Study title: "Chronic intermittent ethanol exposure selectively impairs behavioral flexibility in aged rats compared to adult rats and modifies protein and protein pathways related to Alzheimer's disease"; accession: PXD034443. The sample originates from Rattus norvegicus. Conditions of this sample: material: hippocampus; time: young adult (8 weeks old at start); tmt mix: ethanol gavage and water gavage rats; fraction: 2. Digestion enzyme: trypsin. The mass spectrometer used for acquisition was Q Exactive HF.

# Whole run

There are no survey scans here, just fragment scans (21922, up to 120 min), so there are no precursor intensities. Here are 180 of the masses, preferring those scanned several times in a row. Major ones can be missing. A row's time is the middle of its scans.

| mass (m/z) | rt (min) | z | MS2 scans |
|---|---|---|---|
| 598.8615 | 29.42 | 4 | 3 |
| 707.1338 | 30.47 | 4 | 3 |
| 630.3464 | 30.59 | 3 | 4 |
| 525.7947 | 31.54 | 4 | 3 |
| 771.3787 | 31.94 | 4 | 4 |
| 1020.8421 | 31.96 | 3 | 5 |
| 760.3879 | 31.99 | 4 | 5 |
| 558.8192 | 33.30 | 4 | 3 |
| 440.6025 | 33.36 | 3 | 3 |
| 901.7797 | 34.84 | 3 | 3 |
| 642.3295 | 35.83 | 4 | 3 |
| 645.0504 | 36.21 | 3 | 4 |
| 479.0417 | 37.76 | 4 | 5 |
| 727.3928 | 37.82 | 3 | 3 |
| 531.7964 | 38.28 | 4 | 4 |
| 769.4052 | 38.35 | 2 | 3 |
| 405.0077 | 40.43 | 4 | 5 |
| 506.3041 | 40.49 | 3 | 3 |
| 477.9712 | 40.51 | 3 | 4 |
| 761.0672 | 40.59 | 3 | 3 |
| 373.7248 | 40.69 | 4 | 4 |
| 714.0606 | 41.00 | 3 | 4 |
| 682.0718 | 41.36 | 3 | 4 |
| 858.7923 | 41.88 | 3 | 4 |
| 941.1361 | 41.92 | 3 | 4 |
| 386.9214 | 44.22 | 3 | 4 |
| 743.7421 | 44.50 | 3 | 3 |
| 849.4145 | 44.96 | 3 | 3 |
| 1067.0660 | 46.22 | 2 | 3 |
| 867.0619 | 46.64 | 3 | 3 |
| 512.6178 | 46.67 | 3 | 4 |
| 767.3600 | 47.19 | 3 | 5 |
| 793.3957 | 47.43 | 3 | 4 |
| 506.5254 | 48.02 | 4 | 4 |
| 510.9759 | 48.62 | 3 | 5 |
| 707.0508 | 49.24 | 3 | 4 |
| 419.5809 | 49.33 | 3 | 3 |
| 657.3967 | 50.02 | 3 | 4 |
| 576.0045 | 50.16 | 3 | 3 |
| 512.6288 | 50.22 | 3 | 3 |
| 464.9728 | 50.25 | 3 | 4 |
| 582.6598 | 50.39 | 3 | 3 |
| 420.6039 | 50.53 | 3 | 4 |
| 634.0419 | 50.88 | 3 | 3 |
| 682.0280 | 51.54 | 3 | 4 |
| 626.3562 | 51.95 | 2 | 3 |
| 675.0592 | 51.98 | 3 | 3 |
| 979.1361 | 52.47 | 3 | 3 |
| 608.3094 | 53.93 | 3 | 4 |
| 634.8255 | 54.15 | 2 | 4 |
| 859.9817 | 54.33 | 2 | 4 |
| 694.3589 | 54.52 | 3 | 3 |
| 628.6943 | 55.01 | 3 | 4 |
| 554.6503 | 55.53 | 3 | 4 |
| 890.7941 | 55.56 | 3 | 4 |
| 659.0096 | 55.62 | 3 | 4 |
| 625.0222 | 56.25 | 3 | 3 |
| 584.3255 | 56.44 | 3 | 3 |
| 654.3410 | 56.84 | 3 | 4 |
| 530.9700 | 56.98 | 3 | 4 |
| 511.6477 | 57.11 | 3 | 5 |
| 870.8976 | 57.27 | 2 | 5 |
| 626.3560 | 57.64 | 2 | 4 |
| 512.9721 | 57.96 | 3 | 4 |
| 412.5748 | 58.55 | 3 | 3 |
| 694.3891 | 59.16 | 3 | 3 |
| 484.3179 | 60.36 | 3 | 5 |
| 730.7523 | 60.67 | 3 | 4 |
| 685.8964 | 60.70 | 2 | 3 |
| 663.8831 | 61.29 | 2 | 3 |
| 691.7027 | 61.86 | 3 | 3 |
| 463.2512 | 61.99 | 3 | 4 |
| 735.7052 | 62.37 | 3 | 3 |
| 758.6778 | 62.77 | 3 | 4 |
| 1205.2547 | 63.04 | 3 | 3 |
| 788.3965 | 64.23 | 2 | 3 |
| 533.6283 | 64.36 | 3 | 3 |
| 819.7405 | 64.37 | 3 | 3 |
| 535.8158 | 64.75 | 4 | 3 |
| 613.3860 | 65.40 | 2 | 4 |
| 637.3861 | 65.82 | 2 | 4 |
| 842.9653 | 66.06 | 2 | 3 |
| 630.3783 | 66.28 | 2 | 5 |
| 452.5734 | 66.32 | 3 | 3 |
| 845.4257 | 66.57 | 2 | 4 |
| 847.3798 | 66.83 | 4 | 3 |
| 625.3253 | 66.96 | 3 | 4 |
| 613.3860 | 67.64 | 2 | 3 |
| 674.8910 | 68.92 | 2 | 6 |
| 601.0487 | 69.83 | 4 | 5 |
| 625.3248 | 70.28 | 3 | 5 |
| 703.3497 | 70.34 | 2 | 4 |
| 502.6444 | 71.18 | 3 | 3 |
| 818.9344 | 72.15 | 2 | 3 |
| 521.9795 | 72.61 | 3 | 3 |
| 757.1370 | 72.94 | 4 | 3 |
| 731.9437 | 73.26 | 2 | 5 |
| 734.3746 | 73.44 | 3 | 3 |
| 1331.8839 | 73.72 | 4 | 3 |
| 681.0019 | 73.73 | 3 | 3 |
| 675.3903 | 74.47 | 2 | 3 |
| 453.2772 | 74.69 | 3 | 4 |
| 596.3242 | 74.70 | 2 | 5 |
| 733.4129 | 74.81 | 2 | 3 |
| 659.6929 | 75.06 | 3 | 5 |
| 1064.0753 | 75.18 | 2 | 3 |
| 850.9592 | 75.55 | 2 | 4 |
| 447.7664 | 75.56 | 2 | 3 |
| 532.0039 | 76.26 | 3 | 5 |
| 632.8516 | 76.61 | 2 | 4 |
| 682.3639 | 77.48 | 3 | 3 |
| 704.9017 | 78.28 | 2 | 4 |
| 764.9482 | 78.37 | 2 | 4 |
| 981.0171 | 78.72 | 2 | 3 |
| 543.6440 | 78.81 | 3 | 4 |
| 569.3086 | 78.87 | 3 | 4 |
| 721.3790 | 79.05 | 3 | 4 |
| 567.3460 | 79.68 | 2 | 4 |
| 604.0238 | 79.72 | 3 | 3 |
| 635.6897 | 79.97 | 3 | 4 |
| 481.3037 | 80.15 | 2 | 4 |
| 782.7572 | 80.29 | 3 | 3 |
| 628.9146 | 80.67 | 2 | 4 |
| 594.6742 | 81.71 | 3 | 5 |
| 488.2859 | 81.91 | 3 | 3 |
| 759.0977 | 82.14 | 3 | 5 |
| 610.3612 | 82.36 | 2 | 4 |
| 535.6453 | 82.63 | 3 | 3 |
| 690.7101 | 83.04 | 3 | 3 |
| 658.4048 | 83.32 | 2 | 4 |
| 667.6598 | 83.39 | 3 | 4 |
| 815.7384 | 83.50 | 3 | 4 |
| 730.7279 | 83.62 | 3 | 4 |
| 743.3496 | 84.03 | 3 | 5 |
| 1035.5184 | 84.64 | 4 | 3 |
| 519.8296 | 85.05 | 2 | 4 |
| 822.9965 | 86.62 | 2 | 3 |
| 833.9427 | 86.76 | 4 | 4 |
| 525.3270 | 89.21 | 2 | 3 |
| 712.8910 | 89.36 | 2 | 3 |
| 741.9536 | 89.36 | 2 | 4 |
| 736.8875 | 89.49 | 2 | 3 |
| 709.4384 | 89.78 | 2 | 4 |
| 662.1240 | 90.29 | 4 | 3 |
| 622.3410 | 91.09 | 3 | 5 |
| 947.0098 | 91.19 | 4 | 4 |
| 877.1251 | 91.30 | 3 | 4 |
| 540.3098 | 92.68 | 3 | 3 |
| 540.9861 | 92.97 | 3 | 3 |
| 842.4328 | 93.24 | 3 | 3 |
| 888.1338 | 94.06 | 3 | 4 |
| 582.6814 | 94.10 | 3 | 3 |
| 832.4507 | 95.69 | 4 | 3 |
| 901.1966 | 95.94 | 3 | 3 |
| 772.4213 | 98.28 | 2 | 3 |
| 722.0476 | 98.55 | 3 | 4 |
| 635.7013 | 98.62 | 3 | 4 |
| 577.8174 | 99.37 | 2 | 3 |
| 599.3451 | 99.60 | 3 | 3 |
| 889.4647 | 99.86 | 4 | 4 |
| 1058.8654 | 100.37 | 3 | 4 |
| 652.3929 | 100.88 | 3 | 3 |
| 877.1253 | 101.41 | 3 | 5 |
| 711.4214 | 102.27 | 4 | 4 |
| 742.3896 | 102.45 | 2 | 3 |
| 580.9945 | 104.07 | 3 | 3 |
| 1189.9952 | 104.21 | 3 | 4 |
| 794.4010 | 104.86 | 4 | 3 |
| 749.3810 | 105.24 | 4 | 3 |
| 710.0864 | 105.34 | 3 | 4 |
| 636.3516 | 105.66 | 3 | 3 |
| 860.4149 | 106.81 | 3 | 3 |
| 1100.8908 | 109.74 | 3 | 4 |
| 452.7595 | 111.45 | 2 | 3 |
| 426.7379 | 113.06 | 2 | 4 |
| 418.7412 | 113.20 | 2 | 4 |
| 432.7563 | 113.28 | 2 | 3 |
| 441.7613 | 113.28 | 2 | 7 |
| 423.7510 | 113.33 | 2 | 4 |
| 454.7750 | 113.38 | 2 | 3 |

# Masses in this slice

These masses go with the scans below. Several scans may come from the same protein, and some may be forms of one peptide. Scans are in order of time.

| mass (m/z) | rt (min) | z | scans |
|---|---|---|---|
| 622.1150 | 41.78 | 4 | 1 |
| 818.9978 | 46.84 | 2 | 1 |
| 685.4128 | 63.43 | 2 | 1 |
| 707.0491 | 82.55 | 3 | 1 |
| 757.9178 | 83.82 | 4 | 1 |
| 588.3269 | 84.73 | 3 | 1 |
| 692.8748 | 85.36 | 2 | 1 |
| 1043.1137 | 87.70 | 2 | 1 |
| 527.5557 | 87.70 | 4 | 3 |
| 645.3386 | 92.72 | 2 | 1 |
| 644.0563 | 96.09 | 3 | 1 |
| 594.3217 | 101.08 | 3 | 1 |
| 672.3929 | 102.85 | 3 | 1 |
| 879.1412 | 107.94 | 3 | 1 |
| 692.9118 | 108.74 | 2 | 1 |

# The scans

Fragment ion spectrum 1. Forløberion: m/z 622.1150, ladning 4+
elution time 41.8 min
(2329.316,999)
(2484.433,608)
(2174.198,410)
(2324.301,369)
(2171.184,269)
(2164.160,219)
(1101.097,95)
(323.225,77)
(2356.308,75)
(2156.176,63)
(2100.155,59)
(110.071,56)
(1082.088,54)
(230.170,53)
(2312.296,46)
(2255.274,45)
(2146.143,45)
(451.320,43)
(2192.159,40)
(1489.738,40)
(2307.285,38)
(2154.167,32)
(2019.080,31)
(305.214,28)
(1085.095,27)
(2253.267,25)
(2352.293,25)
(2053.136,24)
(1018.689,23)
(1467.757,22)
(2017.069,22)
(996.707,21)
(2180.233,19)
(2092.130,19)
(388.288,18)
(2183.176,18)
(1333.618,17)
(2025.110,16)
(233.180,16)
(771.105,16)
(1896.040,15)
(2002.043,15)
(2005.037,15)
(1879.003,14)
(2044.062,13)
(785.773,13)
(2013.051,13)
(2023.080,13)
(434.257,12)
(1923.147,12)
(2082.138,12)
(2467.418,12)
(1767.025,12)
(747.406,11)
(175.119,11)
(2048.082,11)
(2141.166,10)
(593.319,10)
Match: (+304.21)-EENK(+304.21)GGEDK(+304.21)LK(+304.21) and a sodium ion in place of a proton (+21.982 Da), position not fixed by the fragments - toss-up, 40%
Source protein: 14-3-3 protein epsilon (Ywhae, P62260), if the peptide is right
Ions assigned: [(451.320, "y_1"), (1489.738, "b_8"), (305.214, "intact tag"), (996.707, "y_3"), (434.257, "b_1"), (1923.147, "y_9")]

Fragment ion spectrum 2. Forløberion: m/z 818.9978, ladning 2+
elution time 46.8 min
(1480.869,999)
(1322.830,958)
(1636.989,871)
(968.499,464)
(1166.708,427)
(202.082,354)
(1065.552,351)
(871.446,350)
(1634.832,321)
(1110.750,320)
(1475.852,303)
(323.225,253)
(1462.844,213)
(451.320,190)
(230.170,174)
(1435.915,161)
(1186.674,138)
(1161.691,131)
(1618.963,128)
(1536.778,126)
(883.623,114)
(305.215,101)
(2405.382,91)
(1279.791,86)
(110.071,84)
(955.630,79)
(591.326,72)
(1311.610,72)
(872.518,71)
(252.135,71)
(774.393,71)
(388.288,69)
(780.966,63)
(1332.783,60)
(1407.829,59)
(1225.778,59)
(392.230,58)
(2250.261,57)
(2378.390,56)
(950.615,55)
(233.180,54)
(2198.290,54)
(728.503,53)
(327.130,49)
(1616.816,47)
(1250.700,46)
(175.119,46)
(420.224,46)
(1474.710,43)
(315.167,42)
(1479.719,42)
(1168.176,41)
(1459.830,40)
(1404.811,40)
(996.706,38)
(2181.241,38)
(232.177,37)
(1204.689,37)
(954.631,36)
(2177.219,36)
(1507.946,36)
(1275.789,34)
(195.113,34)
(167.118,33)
Match: SNLPDNLK(+304.21)K(+304.21) - near certain, 99%
Source protein: Cytoplasmic dynein 1 heavy chain 1 (Dync1h1, P38650)
Ions assigned: [(1322.830, "y_6"), (1636.989, "parent"), (202.082, "b_2"), (1110.750, "y_4"), (451.320, "y_1"), (1435.915, "y_7"), (1186.674, "b_8"), (883.623, "y_2"), (305.215, "intact tag"), (872.518, "internal PDNLK(+304.21)"), (1225.778, "y_5"), (327.130, "internal PDN"), (315.167, "b_3"), (996.706, "y_3")]

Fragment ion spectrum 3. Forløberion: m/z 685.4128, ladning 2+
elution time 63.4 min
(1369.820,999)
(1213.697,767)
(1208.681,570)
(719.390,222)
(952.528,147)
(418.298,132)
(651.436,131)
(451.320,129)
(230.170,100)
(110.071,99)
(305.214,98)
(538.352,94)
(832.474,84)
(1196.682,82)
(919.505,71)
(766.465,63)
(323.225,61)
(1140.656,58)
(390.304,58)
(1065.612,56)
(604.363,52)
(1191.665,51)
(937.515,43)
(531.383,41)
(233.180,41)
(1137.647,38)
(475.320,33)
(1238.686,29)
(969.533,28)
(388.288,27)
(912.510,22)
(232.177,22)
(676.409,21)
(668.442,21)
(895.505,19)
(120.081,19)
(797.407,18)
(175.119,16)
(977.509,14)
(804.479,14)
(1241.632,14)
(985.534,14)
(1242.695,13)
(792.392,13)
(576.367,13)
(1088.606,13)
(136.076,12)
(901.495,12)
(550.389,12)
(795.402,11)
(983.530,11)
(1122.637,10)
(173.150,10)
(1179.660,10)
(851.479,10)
Match: (+304.21)-LGEDLSK(+304.21) - very likely, 95%
Source protein: Cytoplasmic dynein 1 heavy chain 1 (Dync1h1, P38650)
Ions assigned: [(1369.820, "parent"), (719.390, "b_4"), (952.528, "y_6"), (418.298, "b_1"), (651.436, "y_3"), (451.320, "y_1"), (305.214, "intact tag"), (538.352, "y_2"), (832.474, "b_5"), (919.505, "b_6"), (766.465, "y_4"), (390.304, "a_1"), (604.363, "b_3"), (475.320, "b_2"), (676.409, "parent-H2O++"), (895.505, "y_5"), (804.479, "a_5"), (576.367, "a_3"), (901.495, "b_6-H2O")]

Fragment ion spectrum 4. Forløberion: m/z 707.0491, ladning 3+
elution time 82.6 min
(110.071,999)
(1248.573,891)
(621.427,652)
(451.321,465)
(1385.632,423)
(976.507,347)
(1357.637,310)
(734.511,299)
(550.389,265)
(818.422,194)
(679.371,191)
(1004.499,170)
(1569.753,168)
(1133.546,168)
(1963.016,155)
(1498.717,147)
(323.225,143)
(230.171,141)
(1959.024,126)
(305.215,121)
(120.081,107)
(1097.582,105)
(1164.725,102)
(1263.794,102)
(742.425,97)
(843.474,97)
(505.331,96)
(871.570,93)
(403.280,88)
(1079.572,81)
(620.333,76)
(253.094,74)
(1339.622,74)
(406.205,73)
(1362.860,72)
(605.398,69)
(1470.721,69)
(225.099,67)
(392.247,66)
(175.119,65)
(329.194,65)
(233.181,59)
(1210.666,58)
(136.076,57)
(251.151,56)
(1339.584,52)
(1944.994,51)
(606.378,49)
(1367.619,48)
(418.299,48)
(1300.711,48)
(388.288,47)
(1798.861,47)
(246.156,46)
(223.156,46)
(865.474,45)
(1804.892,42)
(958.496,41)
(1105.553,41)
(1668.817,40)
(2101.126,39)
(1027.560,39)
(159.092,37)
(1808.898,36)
Match: (+304.21)-SLTN(-17.03)DWEDHLAVK(+304.21) - likely, 75%
Source protein: Heat shock protein HSP 90-beta (Hsp90ab1, P34058), if the peptide is right
Ions assigned: [(110.071, "H immonium"), (1248.573, "b_8"), (621.427, "y_3"), (451.321, "y_1"), (1385.632, "b_9"), (976.507, "a_6"), (1357.637, "a_9"), (734.511, "y_4"), (550.389, "y_2"), (818.422, "b_5"), (1004.499, "b_6"), (1569.753, "b_11"), (1133.546, "b_7"), (1498.717, "b_10"), (305.215, "intact tag"), (505.331, "b_2"), (871.570, "y_5"), (253.094, "internal DH"), (1470.721, "a_10"), (225.099, "internal DH-CO"), (392.247, "b_1"), (251.151, "internal HL"), (606.378, "b_3"), (1367.619, "b_9-H2O"), (223.156, "internal HL-CO"), (1105.553, "a_7"), (1668.817, "b_12"), (159.092, "W immonium")]

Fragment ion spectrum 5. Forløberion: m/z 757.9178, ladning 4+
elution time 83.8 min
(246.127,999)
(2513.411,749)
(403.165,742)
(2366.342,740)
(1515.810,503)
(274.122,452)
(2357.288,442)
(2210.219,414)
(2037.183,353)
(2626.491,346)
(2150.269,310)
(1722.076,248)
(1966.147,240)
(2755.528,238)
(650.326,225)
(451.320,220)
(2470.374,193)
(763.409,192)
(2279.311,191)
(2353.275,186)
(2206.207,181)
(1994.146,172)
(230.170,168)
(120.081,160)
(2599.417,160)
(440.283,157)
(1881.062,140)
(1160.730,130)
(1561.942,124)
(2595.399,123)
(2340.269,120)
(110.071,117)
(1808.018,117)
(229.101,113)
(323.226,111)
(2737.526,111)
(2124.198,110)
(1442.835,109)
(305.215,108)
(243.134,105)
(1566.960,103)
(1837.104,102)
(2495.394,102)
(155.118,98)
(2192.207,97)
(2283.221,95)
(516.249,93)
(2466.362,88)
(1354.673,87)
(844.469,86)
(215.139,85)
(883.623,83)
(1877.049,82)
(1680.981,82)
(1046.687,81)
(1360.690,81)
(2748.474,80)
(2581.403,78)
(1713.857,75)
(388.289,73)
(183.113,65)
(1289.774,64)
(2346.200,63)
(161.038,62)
Match: C(+57.02)LELFSELAEDK(+304.21)ENYK(+304.21)K(+304.21) - near certain, 99%
Source protein: Heat shock protein HSP 90-beta (Hsp90ab1, P34058)
Ions assigned: [(246.127, "a_2"), (2513.411, "y_13"), (403.165, "b_3"), (2366.342, "y_12"), (274.122, "b_2"), (2037.183, "y_9"), (2626.491, "y_14"), (2150.269, "y_10"), (1722.076, "y_6"), (1966.147, "y_8"), (2755.528, "y_15"), (451.320, "y_1"), (2279.311, "y_11"), (120.081, "F immonium"), (1160.730, "y_4"), (2737.526, "y_15-H2O"), (305.215, "intact tag"), (243.134, "internal LE"), (1837.104, "y_7"), (2495.394, "y_13-H2O"), (516.249, "b_4"), (215.139, "internal LE-CO"), (883.623, "y_2"), (1046.687, "y_3"), (1289.774, "y_5")]

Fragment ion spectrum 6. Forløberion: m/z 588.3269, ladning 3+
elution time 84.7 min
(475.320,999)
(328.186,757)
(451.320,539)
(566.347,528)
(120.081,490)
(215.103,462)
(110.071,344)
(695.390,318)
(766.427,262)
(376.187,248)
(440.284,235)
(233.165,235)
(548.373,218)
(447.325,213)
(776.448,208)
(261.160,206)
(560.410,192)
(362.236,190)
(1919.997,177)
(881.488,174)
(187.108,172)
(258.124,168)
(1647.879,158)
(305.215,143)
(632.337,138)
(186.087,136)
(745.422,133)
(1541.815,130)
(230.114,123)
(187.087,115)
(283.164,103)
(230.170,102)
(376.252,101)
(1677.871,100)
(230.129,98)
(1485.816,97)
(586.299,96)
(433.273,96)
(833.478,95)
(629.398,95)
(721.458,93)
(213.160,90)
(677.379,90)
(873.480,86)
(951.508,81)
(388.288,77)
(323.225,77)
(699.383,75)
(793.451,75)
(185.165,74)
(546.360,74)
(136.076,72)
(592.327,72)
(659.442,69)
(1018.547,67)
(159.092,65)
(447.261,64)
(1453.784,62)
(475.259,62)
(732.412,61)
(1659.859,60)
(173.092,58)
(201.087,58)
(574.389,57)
Match: AWTQVLLGQAEDK(+304.21) - near certain, 99%
Source protein: Cytoplasmic dynein 1 heavy chain 1 (Dync1h1, P38650)
Ions assigned: [(451.320, "y_1"), (566.347, "y_2"), (695.390, "y_3"), (766.427, "y_4"), (258.124, "b_2"), (305.215, "intact tag"), (230.129, "a_2"), (586.299, "b_5"), (677.379, "y_3-H2O"), (951.508, "y_6"), (699.383, "b_6"), (159.092, "W immonium")]

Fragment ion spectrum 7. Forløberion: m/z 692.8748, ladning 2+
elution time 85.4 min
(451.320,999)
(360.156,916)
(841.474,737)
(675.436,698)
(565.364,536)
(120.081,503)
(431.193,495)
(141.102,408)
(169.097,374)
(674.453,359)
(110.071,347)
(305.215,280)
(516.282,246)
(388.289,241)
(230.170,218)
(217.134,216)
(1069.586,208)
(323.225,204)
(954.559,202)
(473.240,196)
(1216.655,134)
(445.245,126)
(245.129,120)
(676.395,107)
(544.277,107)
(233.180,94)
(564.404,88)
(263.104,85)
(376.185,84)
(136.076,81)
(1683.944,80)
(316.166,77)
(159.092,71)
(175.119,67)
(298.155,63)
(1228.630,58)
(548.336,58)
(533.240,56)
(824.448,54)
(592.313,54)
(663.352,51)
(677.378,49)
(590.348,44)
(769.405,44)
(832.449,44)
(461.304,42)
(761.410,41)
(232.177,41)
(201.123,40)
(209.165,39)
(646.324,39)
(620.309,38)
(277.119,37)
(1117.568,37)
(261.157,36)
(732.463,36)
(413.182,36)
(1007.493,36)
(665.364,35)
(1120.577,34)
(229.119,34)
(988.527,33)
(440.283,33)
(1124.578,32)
Match: APFDLFENK(+304.21) - near certain, 99%
Source protein: Heat shock protein HSP 90-beta (Hsp90ab1, P34058)
Ions assigned: [(451.320, "y_1"), (360.156, "internal PFD"), (841.474, "y_4"), (565.364, "y_2"), (120.081, "F immonium"), (431.193, "b_4"), (141.102, "a_2"), (169.097, "b_2"), (305.215, "intact tag"), (516.282, "a_5"), (217.134, "internal PF-CO"), (1069.586, "y_6"), (954.559, "y_5"), (473.240, "internal PFDL"), (1216.655, "y_7"), (245.129, "internal PF"), (676.395, "y_3-H2O"), (544.277, "b_5"), (263.104, "internal FD"), (376.185, "internal FDL"), (316.166, "b_3"), (298.155, "b_3-H2O"), (548.336, "y_2-NH3"), (824.448, "y_4-NH3"), (677.378, "y_3-NH3"), (201.123, "internal DL-CO"), (620.309, "internal PFDLF"), (277.119, "internal FE"), (413.182, "b_4-H2O"), (229.119, "internal DL")]

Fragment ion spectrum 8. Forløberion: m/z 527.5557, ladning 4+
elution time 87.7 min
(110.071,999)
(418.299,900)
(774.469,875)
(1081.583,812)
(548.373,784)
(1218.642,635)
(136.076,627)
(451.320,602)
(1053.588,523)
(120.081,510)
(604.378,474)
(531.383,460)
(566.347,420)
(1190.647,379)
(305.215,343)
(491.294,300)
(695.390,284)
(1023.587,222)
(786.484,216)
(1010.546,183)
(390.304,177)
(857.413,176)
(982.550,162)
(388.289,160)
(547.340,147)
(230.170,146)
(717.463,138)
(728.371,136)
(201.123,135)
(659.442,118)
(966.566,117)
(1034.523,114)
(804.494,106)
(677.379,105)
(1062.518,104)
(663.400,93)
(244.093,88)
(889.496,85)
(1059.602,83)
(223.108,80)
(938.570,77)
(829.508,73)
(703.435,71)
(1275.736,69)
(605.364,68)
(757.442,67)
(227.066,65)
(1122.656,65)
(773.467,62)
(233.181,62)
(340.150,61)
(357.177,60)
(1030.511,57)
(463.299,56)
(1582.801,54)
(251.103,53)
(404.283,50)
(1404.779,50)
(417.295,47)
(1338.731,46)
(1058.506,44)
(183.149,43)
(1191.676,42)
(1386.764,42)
Match: no peptide assigned

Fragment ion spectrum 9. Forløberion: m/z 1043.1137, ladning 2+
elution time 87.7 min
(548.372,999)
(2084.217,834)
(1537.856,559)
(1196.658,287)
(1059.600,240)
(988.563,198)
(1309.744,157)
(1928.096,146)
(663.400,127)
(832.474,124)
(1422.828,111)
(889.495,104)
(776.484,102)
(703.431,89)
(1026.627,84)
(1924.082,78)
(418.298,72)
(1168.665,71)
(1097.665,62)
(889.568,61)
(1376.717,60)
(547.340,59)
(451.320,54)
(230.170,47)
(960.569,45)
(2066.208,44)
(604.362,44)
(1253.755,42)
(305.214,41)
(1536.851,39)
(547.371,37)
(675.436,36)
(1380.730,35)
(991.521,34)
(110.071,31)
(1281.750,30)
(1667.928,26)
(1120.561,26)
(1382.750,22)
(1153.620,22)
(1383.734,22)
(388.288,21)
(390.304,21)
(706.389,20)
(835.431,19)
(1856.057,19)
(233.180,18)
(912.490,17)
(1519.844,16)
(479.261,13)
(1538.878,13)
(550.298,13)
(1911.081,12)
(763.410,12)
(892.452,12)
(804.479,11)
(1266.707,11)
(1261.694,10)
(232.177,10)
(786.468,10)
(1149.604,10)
Match: (+304.21)-LEGVEGVAHIIDPK(+304.21) - near certain, 99%
Source protein: Cytoplasmic dynein 1 heavy chain 1 (Dync1h1, P38650)
Ions assigned: [(548.372, "y_2"), (1537.856, "b_12"), (1196.658, "b_9"), (1059.600, "b_8"), (988.563, "b_7"), (1309.744, "b_10"), (663.400, "y_3"), (832.474, "b_5"), (1422.828, "b_11"), (889.495, "b_6"), (776.484, "y_4"), (703.431, "b_4"), (1026.627, "y_6"), (418.298, "b_1"), (1168.665, "a_9"), (1097.665, "y_7"), (889.568, "y_5"), (547.340, "b_2"), (451.320, "y_1"), (960.569, "a_7"), (604.362, "b_3"), (1253.755, "y_9"), (305.214, "intact tag"), (675.436, "a_4"), (110.071, "H immonium"), (1281.750, "a_10"), (1667.928, "y_13"), (390.304, "a_1"), (1519.844, "b_12-H2O"), (479.261, "internal HIID"), (1538.878, "y_12"), (804.479, "a_5")]

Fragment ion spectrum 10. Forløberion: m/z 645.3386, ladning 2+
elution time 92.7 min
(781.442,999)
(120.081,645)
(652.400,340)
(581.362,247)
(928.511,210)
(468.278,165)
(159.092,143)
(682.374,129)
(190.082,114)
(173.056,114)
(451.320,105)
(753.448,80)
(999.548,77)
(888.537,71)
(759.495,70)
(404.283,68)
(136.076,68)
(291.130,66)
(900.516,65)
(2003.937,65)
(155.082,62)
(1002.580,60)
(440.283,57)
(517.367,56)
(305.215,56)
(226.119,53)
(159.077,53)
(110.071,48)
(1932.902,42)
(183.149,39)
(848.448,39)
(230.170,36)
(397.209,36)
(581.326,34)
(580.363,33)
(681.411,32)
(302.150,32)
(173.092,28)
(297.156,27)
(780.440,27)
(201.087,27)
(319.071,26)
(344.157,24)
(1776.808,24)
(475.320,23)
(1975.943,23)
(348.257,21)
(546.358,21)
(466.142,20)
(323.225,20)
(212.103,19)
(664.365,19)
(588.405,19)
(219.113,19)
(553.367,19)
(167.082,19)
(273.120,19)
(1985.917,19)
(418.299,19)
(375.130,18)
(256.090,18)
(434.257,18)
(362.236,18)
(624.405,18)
Match: (+304.21)-YLAEFATGN - near certain, 99%
Source protein: 14-3-3 protein epsilon (Ywhae, P62260)
Ions assigned: [(781.442, "b_4"), (120.081, "F immonium"), (652.400, "b_3"), (581.362, "b_2"), (928.511, "b_5"), (468.278, "b_1"), (190.082, "y_2"), (173.056, "y_2-NH3"), (753.448, "a_4"), (999.548, "b_6"), (136.076, "Y immonium"), (291.130, "y_3"), (900.516, "a_5"), (155.082, "internal AT-H2O"), (440.283, "a_1"), (305.215, "intact tag"), (159.077, "internal TG"), (173.092, "internal AT"), (201.087, "internal AE"), (344.157, "y_4-H2O"), (219.113, "internal FA"), (553.367, "a_2"), (273.120, "y_3-H2O"), (624.405, "a_3")]

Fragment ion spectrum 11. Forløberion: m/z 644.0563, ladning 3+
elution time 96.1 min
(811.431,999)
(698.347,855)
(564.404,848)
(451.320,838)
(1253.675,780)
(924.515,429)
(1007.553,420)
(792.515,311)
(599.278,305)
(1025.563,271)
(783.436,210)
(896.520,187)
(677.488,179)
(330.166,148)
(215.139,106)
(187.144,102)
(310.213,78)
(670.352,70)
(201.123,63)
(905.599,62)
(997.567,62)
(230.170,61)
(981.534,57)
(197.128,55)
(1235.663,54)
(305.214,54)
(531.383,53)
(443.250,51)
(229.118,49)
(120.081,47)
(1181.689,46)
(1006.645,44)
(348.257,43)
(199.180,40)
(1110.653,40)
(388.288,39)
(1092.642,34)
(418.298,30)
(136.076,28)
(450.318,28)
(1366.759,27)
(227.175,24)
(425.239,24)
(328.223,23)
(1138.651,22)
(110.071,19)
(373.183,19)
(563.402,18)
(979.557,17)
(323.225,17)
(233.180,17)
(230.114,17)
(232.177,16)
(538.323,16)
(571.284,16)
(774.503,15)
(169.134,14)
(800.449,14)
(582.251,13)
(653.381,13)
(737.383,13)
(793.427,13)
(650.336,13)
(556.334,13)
Match: RESPEVLLTLDILK(+304.21) - near certain, 99%
Source protein: Cytoplasmic dynein 1 heavy chain 1 (Dync1h1, P38650)
Ions assigned: [(811.431, "b_7"), (698.347, "b_6"), (564.404, "y_2"), (451.320, "y_1"), (1253.675, "b_11"), (924.515, "b_8"), (1007.553, "b_9-H2O"), (792.515, "y_4"), (599.278, "b_5"), (1025.563, "b_9"), (783.436, "a_7"), (896.520, "a_8"), (677.488, "y_3"), (330.166, "internal TLD"), (215.139, "internal LT"), (187.144, "internal LT-CO"), (310.213, "internal LLT-H2O"), (670.352, "a_6"), (201.123, "internal EV-CO"), (905.599, "y_5"), (997.567, "a_9"), (197.128, "internal LT-H2O"), (1235.663, "b_11-H2O"), (305.214, "intact tag"), (443.250, "internal LTLD"), (229.118, "internal EV"), (1006.645, "y_6"), (199.180, "internal LL-CO"), (1110.653, "a_10"), (1366.759, "b_12"), (227.175, "internal LL"), (328.223, "internal LLT"), (1138.651, "b_10"), (373.183, "b_3"), (571.284, "a_5"), (774.503, "y_4-H2O"), (582.251, "b_5-NH3"), (793.427, "b_7-H2O")]

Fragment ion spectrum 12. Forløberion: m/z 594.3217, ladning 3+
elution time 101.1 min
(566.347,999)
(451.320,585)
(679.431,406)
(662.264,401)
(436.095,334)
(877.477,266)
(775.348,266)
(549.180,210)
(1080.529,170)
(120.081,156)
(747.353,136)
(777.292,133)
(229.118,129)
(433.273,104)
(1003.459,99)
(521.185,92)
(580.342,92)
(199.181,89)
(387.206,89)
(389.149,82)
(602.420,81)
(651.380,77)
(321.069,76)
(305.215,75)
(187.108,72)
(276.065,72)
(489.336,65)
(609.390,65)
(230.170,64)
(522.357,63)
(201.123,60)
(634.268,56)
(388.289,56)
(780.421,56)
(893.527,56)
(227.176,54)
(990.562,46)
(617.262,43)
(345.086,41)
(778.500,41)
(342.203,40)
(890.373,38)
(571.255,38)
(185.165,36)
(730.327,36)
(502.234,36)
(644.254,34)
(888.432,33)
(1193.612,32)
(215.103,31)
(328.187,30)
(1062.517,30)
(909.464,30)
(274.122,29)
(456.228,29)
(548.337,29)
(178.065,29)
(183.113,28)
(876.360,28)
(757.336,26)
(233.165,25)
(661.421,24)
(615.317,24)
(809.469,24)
Match: LIC(+57.02)C(+57.02)DILDVLDK(+304.21) - near certain, 99%
Source protein: 14-3-3 protein epsilon (Ywhae, P62260)
Ions assigned: [(566.347, "y_2"), (451.320, "y_1"), (679.431, "y_3"), (662.264, "b_5"), (436.095, "internal C(+57.02)C(+57.02)D"), (775.348, "b_6"), (549.180, "internal IC(+57.02)C(+57.02)D"), (747.353, "a_6"), (229.118, "internal DI"), (1003.459, "b_8"), (199.181, "a_2"), (387.206, "b_3"), (389.149, "internal C(+57.02)DI"), (321.069, "internal C(+57.02)C(+57.02)"), (305.215, "intact tag"), (187.108, "internal DV-CO"), (276.065, "internal C(+57.02)D"), (201.123, "internal DI-CO"), (634.268, "a_5"), (893.527, "y_5"), (227.176, "b_2"), (778.500, "y_4"), (342.203, "internal DIL"), (502.234, "internal C(+57.02)DIL"), (644.254, "b_5-H2O"), (888.432, "b_7"), (215.103, "internal DV"), (328.187, "internal LDV"), (274.122, "internal IC(+57.02)"), (548.337, "y_2-H2O"), (757.336, "b_6-H2O"), (661.421, "y_3-H2O")]

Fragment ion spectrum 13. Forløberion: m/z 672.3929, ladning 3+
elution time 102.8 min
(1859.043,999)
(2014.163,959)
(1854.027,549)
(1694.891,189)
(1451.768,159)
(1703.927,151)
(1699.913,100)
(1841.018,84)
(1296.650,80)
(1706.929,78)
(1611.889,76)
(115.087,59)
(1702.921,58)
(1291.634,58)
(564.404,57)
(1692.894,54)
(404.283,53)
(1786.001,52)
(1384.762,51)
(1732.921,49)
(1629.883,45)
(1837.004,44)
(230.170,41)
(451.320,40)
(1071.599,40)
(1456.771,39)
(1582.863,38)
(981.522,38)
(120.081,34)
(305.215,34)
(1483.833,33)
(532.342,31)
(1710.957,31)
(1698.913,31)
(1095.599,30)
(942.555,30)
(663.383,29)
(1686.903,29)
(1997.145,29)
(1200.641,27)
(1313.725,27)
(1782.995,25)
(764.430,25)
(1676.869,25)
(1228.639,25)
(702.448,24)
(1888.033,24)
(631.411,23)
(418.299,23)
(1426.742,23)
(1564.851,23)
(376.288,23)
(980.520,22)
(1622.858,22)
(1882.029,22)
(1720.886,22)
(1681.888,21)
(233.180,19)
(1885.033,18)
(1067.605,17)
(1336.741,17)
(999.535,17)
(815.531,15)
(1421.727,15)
Match: (+304.21)-VQVALEELQDLK(+304.21) with a sodium ion in place of a proton (+21.982 Da) (unlocalised) - toss-up, 40%
Source protein: Cytoplasmic dynein 1 heavy chain 1 (Dync1h1, P38650), if the peptide is right
Ions assigned: [(1451.768, "b_10"), (1611.889, "y_11"), (564.404, "y_2"), (404.283, "b_1"), (1384.762, "y_9"), (451.320, "y_1"), (1071.599, "y_6"), (305.215, "intact tag"), (1483.833, "y_10"), (532.342, "b_2"), (1095.599, "b_7"), (1200.641, "y_7"), (1313.725, "y_8"), (702.448, "b_4"), (631.411, "b_3"), (1564.851, "b_11"), (376.288, "a_1"), (1067.605, "a_7"), (1336.741, "b_9"), (815.531, "b_5")]

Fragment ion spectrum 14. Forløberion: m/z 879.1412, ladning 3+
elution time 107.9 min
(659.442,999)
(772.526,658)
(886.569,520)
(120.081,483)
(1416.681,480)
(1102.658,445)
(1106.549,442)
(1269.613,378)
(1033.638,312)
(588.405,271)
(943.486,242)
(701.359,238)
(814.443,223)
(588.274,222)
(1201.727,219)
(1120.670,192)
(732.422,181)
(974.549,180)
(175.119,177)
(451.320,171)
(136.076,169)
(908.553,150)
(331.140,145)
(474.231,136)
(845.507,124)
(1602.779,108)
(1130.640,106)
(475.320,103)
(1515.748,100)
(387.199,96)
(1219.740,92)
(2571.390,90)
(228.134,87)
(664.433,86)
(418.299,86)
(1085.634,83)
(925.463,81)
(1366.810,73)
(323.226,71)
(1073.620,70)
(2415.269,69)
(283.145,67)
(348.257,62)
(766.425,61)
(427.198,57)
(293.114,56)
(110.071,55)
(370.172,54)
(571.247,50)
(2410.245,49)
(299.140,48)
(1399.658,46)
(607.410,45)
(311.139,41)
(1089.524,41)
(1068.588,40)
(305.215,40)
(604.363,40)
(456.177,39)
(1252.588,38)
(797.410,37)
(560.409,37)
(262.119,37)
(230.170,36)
Match: (+304.21)-LGLALNFSVFYYEILNSPDR - near certain, 99%
Source protein: 14-3-3 protein epsilon (Ywhae, P62260)
Ions assigned: [(659.442, "b_4"), (772.526, "b_5"), (886.569, "b_6"), (120.081, "F immonium"), (1416.681, "y_11"), (1102.658, "b_8-H2O"), (1106.549, "y_9"), (1269.613, "y_10"), (1033.638, "b_7"), (588.405, "b_3"), (943.486, "y_8"), (701.359, "y_6"), (814.443, "y_7"), (588.274, "y_5"), (1201.727, "b_9-H2O"), (1120.670, "b_8"), (175.119, "y_1"), (136.076, "Y immonium"), (474.231, "y_4"), (1602.779, "y_13"), (475.320, "b_2"), (1515.748, "y_12"), (387.199, "y_3"), (1219.740, "b_9"), (228.134, "internal LN"), (418.299, "b_1"), (1366.810, "b_10"), (283.145, "internal FY-CO"), (293.114, "internal YE"), (370.172, "y_3-NH3"), (571.247, "y_5-NH3"), (1399.658, "y_11-NH3"), (311.139, "internal FY"), (1089.524, "y_9-NH3"), (305.215, "intact tag"), (456.177, "internal YYE"), (1252.588, "y_10-NH3"), (797.410, "y_7-NH3"), (560.409, "a_3"), (262.119, "internal NF")]

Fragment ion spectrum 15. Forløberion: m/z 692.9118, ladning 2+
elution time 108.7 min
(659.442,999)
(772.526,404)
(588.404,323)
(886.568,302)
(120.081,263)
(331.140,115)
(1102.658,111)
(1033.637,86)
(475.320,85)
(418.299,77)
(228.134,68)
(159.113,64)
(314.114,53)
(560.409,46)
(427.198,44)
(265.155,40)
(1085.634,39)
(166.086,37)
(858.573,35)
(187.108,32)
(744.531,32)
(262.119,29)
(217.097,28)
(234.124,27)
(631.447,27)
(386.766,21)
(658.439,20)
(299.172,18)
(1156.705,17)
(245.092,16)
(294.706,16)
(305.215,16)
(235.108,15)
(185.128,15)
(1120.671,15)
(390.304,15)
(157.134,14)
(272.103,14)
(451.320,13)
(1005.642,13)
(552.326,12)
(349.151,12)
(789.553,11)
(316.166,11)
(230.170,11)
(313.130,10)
Compared with scan 14, this peptide measures about 1250.59 Da lighter. Shared peaks include scan 14's b_1, b_2, b_3, b_4, b_5, b_6, b_7 and b_8. Moved by the same mass: scan 14's y_11 to 166.086 (y_1 here), y_12 to 265.155 (y_2 here).
Match: (+304.21)-LGLALNFSVF - near certain, 99%
Source protein: 14-3-3 protein epsilon (Ywhae, P62260) (or a close relative)
Ions assigned: [(659.442, "b_4"), (772.526, "b_5"), (588.404, "b_3"), (886.568, "b_6"), (120.081, "F immonium"), (331.140, "internal NFS-H2O"), (1102.658, "b_8-H2O"), (1033.637, "b_7"), (475.320, "b_2"), (418.299, "b_1"), (228.134, "internal LN"), (159.113, "internal SV-CO"), (560.409, "a_3"), (265.155, "y_2"), (166.086, "y_1"), (858.573, "a_6"), (187.108, "internal SV"), (744.531, "a_5"), (262.119, "internal NF"), (217.097, "internal FS-H2O"), (234.124, "internal NF-CO"), (631.447, "a_4"), (299.172, "internal ALN"), (305.215, "intact tag"), (235.108, "internal FS"), (185.128, "internal LA"), (1120.671, "b_8"), (390.304, "a_1"), (157.134, "internal LA-CO"), (1005.642, "a_7"), (349.151, "internal NFS")]

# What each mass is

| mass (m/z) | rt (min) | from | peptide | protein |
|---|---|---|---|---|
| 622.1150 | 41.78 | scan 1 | (+304.21)-EENK(+304.21)GGEDK(+304.21)LK(+304.21) plus a sodium ion in place of a proton (+21.982 Da), site not determined (only a guess) | Ywhae, if the peptide is right |
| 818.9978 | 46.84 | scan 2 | SNLPDNLK(+304.21)K(+304.21) | Dync1h1 |
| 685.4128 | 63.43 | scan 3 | (+304.21)-LGEDLSK(+304.21) | Dync1h1 |
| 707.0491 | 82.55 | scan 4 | (+304.21)-SLTN(-17.03)DWEDHLAVK(+304.21) (uncertain) | Hsp90ab1, if the peptide is right |
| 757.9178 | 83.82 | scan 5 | C(+57.02)LELFSELAEDK(+304.21)ENYK(+304.21)K(+304.21) | Hsp90ab1 |
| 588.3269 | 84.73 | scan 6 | AWTQVLLGQAEDK(+304.21) | Dync1h1 |
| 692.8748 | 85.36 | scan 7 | APFDLFENK(+304.21) | Hsp90ab1 |
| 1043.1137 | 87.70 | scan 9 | (+304.21)-LEGVEGVAHIIDPK(+304.21) | Dync1h1 |
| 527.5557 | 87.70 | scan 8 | unknown | - |
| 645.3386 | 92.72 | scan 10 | (+304.21)-YLAEFATGN | Ywhae |
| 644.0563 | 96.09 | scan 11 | RESPEVLLTLDILK(+304.21) | Dync1h1 |
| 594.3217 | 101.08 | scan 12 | LIC(+57.02)C(+57.02)DILDVLDK(+304.21) | Ywhae |
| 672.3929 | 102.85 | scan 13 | (+304.21)-VQVALEELQDLK(+304.21) with a sodium ion in place of a proton (+21.982 Da) (unlocalised) (only a guess) | Dync1h1, if the peptide is right |
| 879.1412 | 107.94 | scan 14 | (+304.21)-LGLALNFSVFYYEILNSPDR | Ywhae |
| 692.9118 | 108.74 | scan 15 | (+304.21)-LGLALNFSVF | Ywhae (or a close relative) |

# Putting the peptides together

- Scans 2, 3, 6, 9 and 11: 5 peptides of Cytoplasmic dynein 1 heavy chain 1 (Dync1h1, P38650). These scans cover residues 290-303, 919-931, 1070-1076, 2024-2032 and 2242-2255 of its 4644 residues. Scan 13 may belong here too.
- Scans 5 and 7: 2 peptides of Heat shock protein HSP 90-beta (Hsp90ab1, P34058). These scans cover residues 339-347 and 412-428 of its 724 residues. Scan 4 may belong here too.
- Scans 10, 12, 14 and 15: 4 peptides of 14-3-3 protein epsilon (Ywhae, P62260). These scans cover residues 95-106, 131-139 and 171-190 of its 255 residues. 1 of the peptides could also come from a close relative. Scan 1 may belong here too.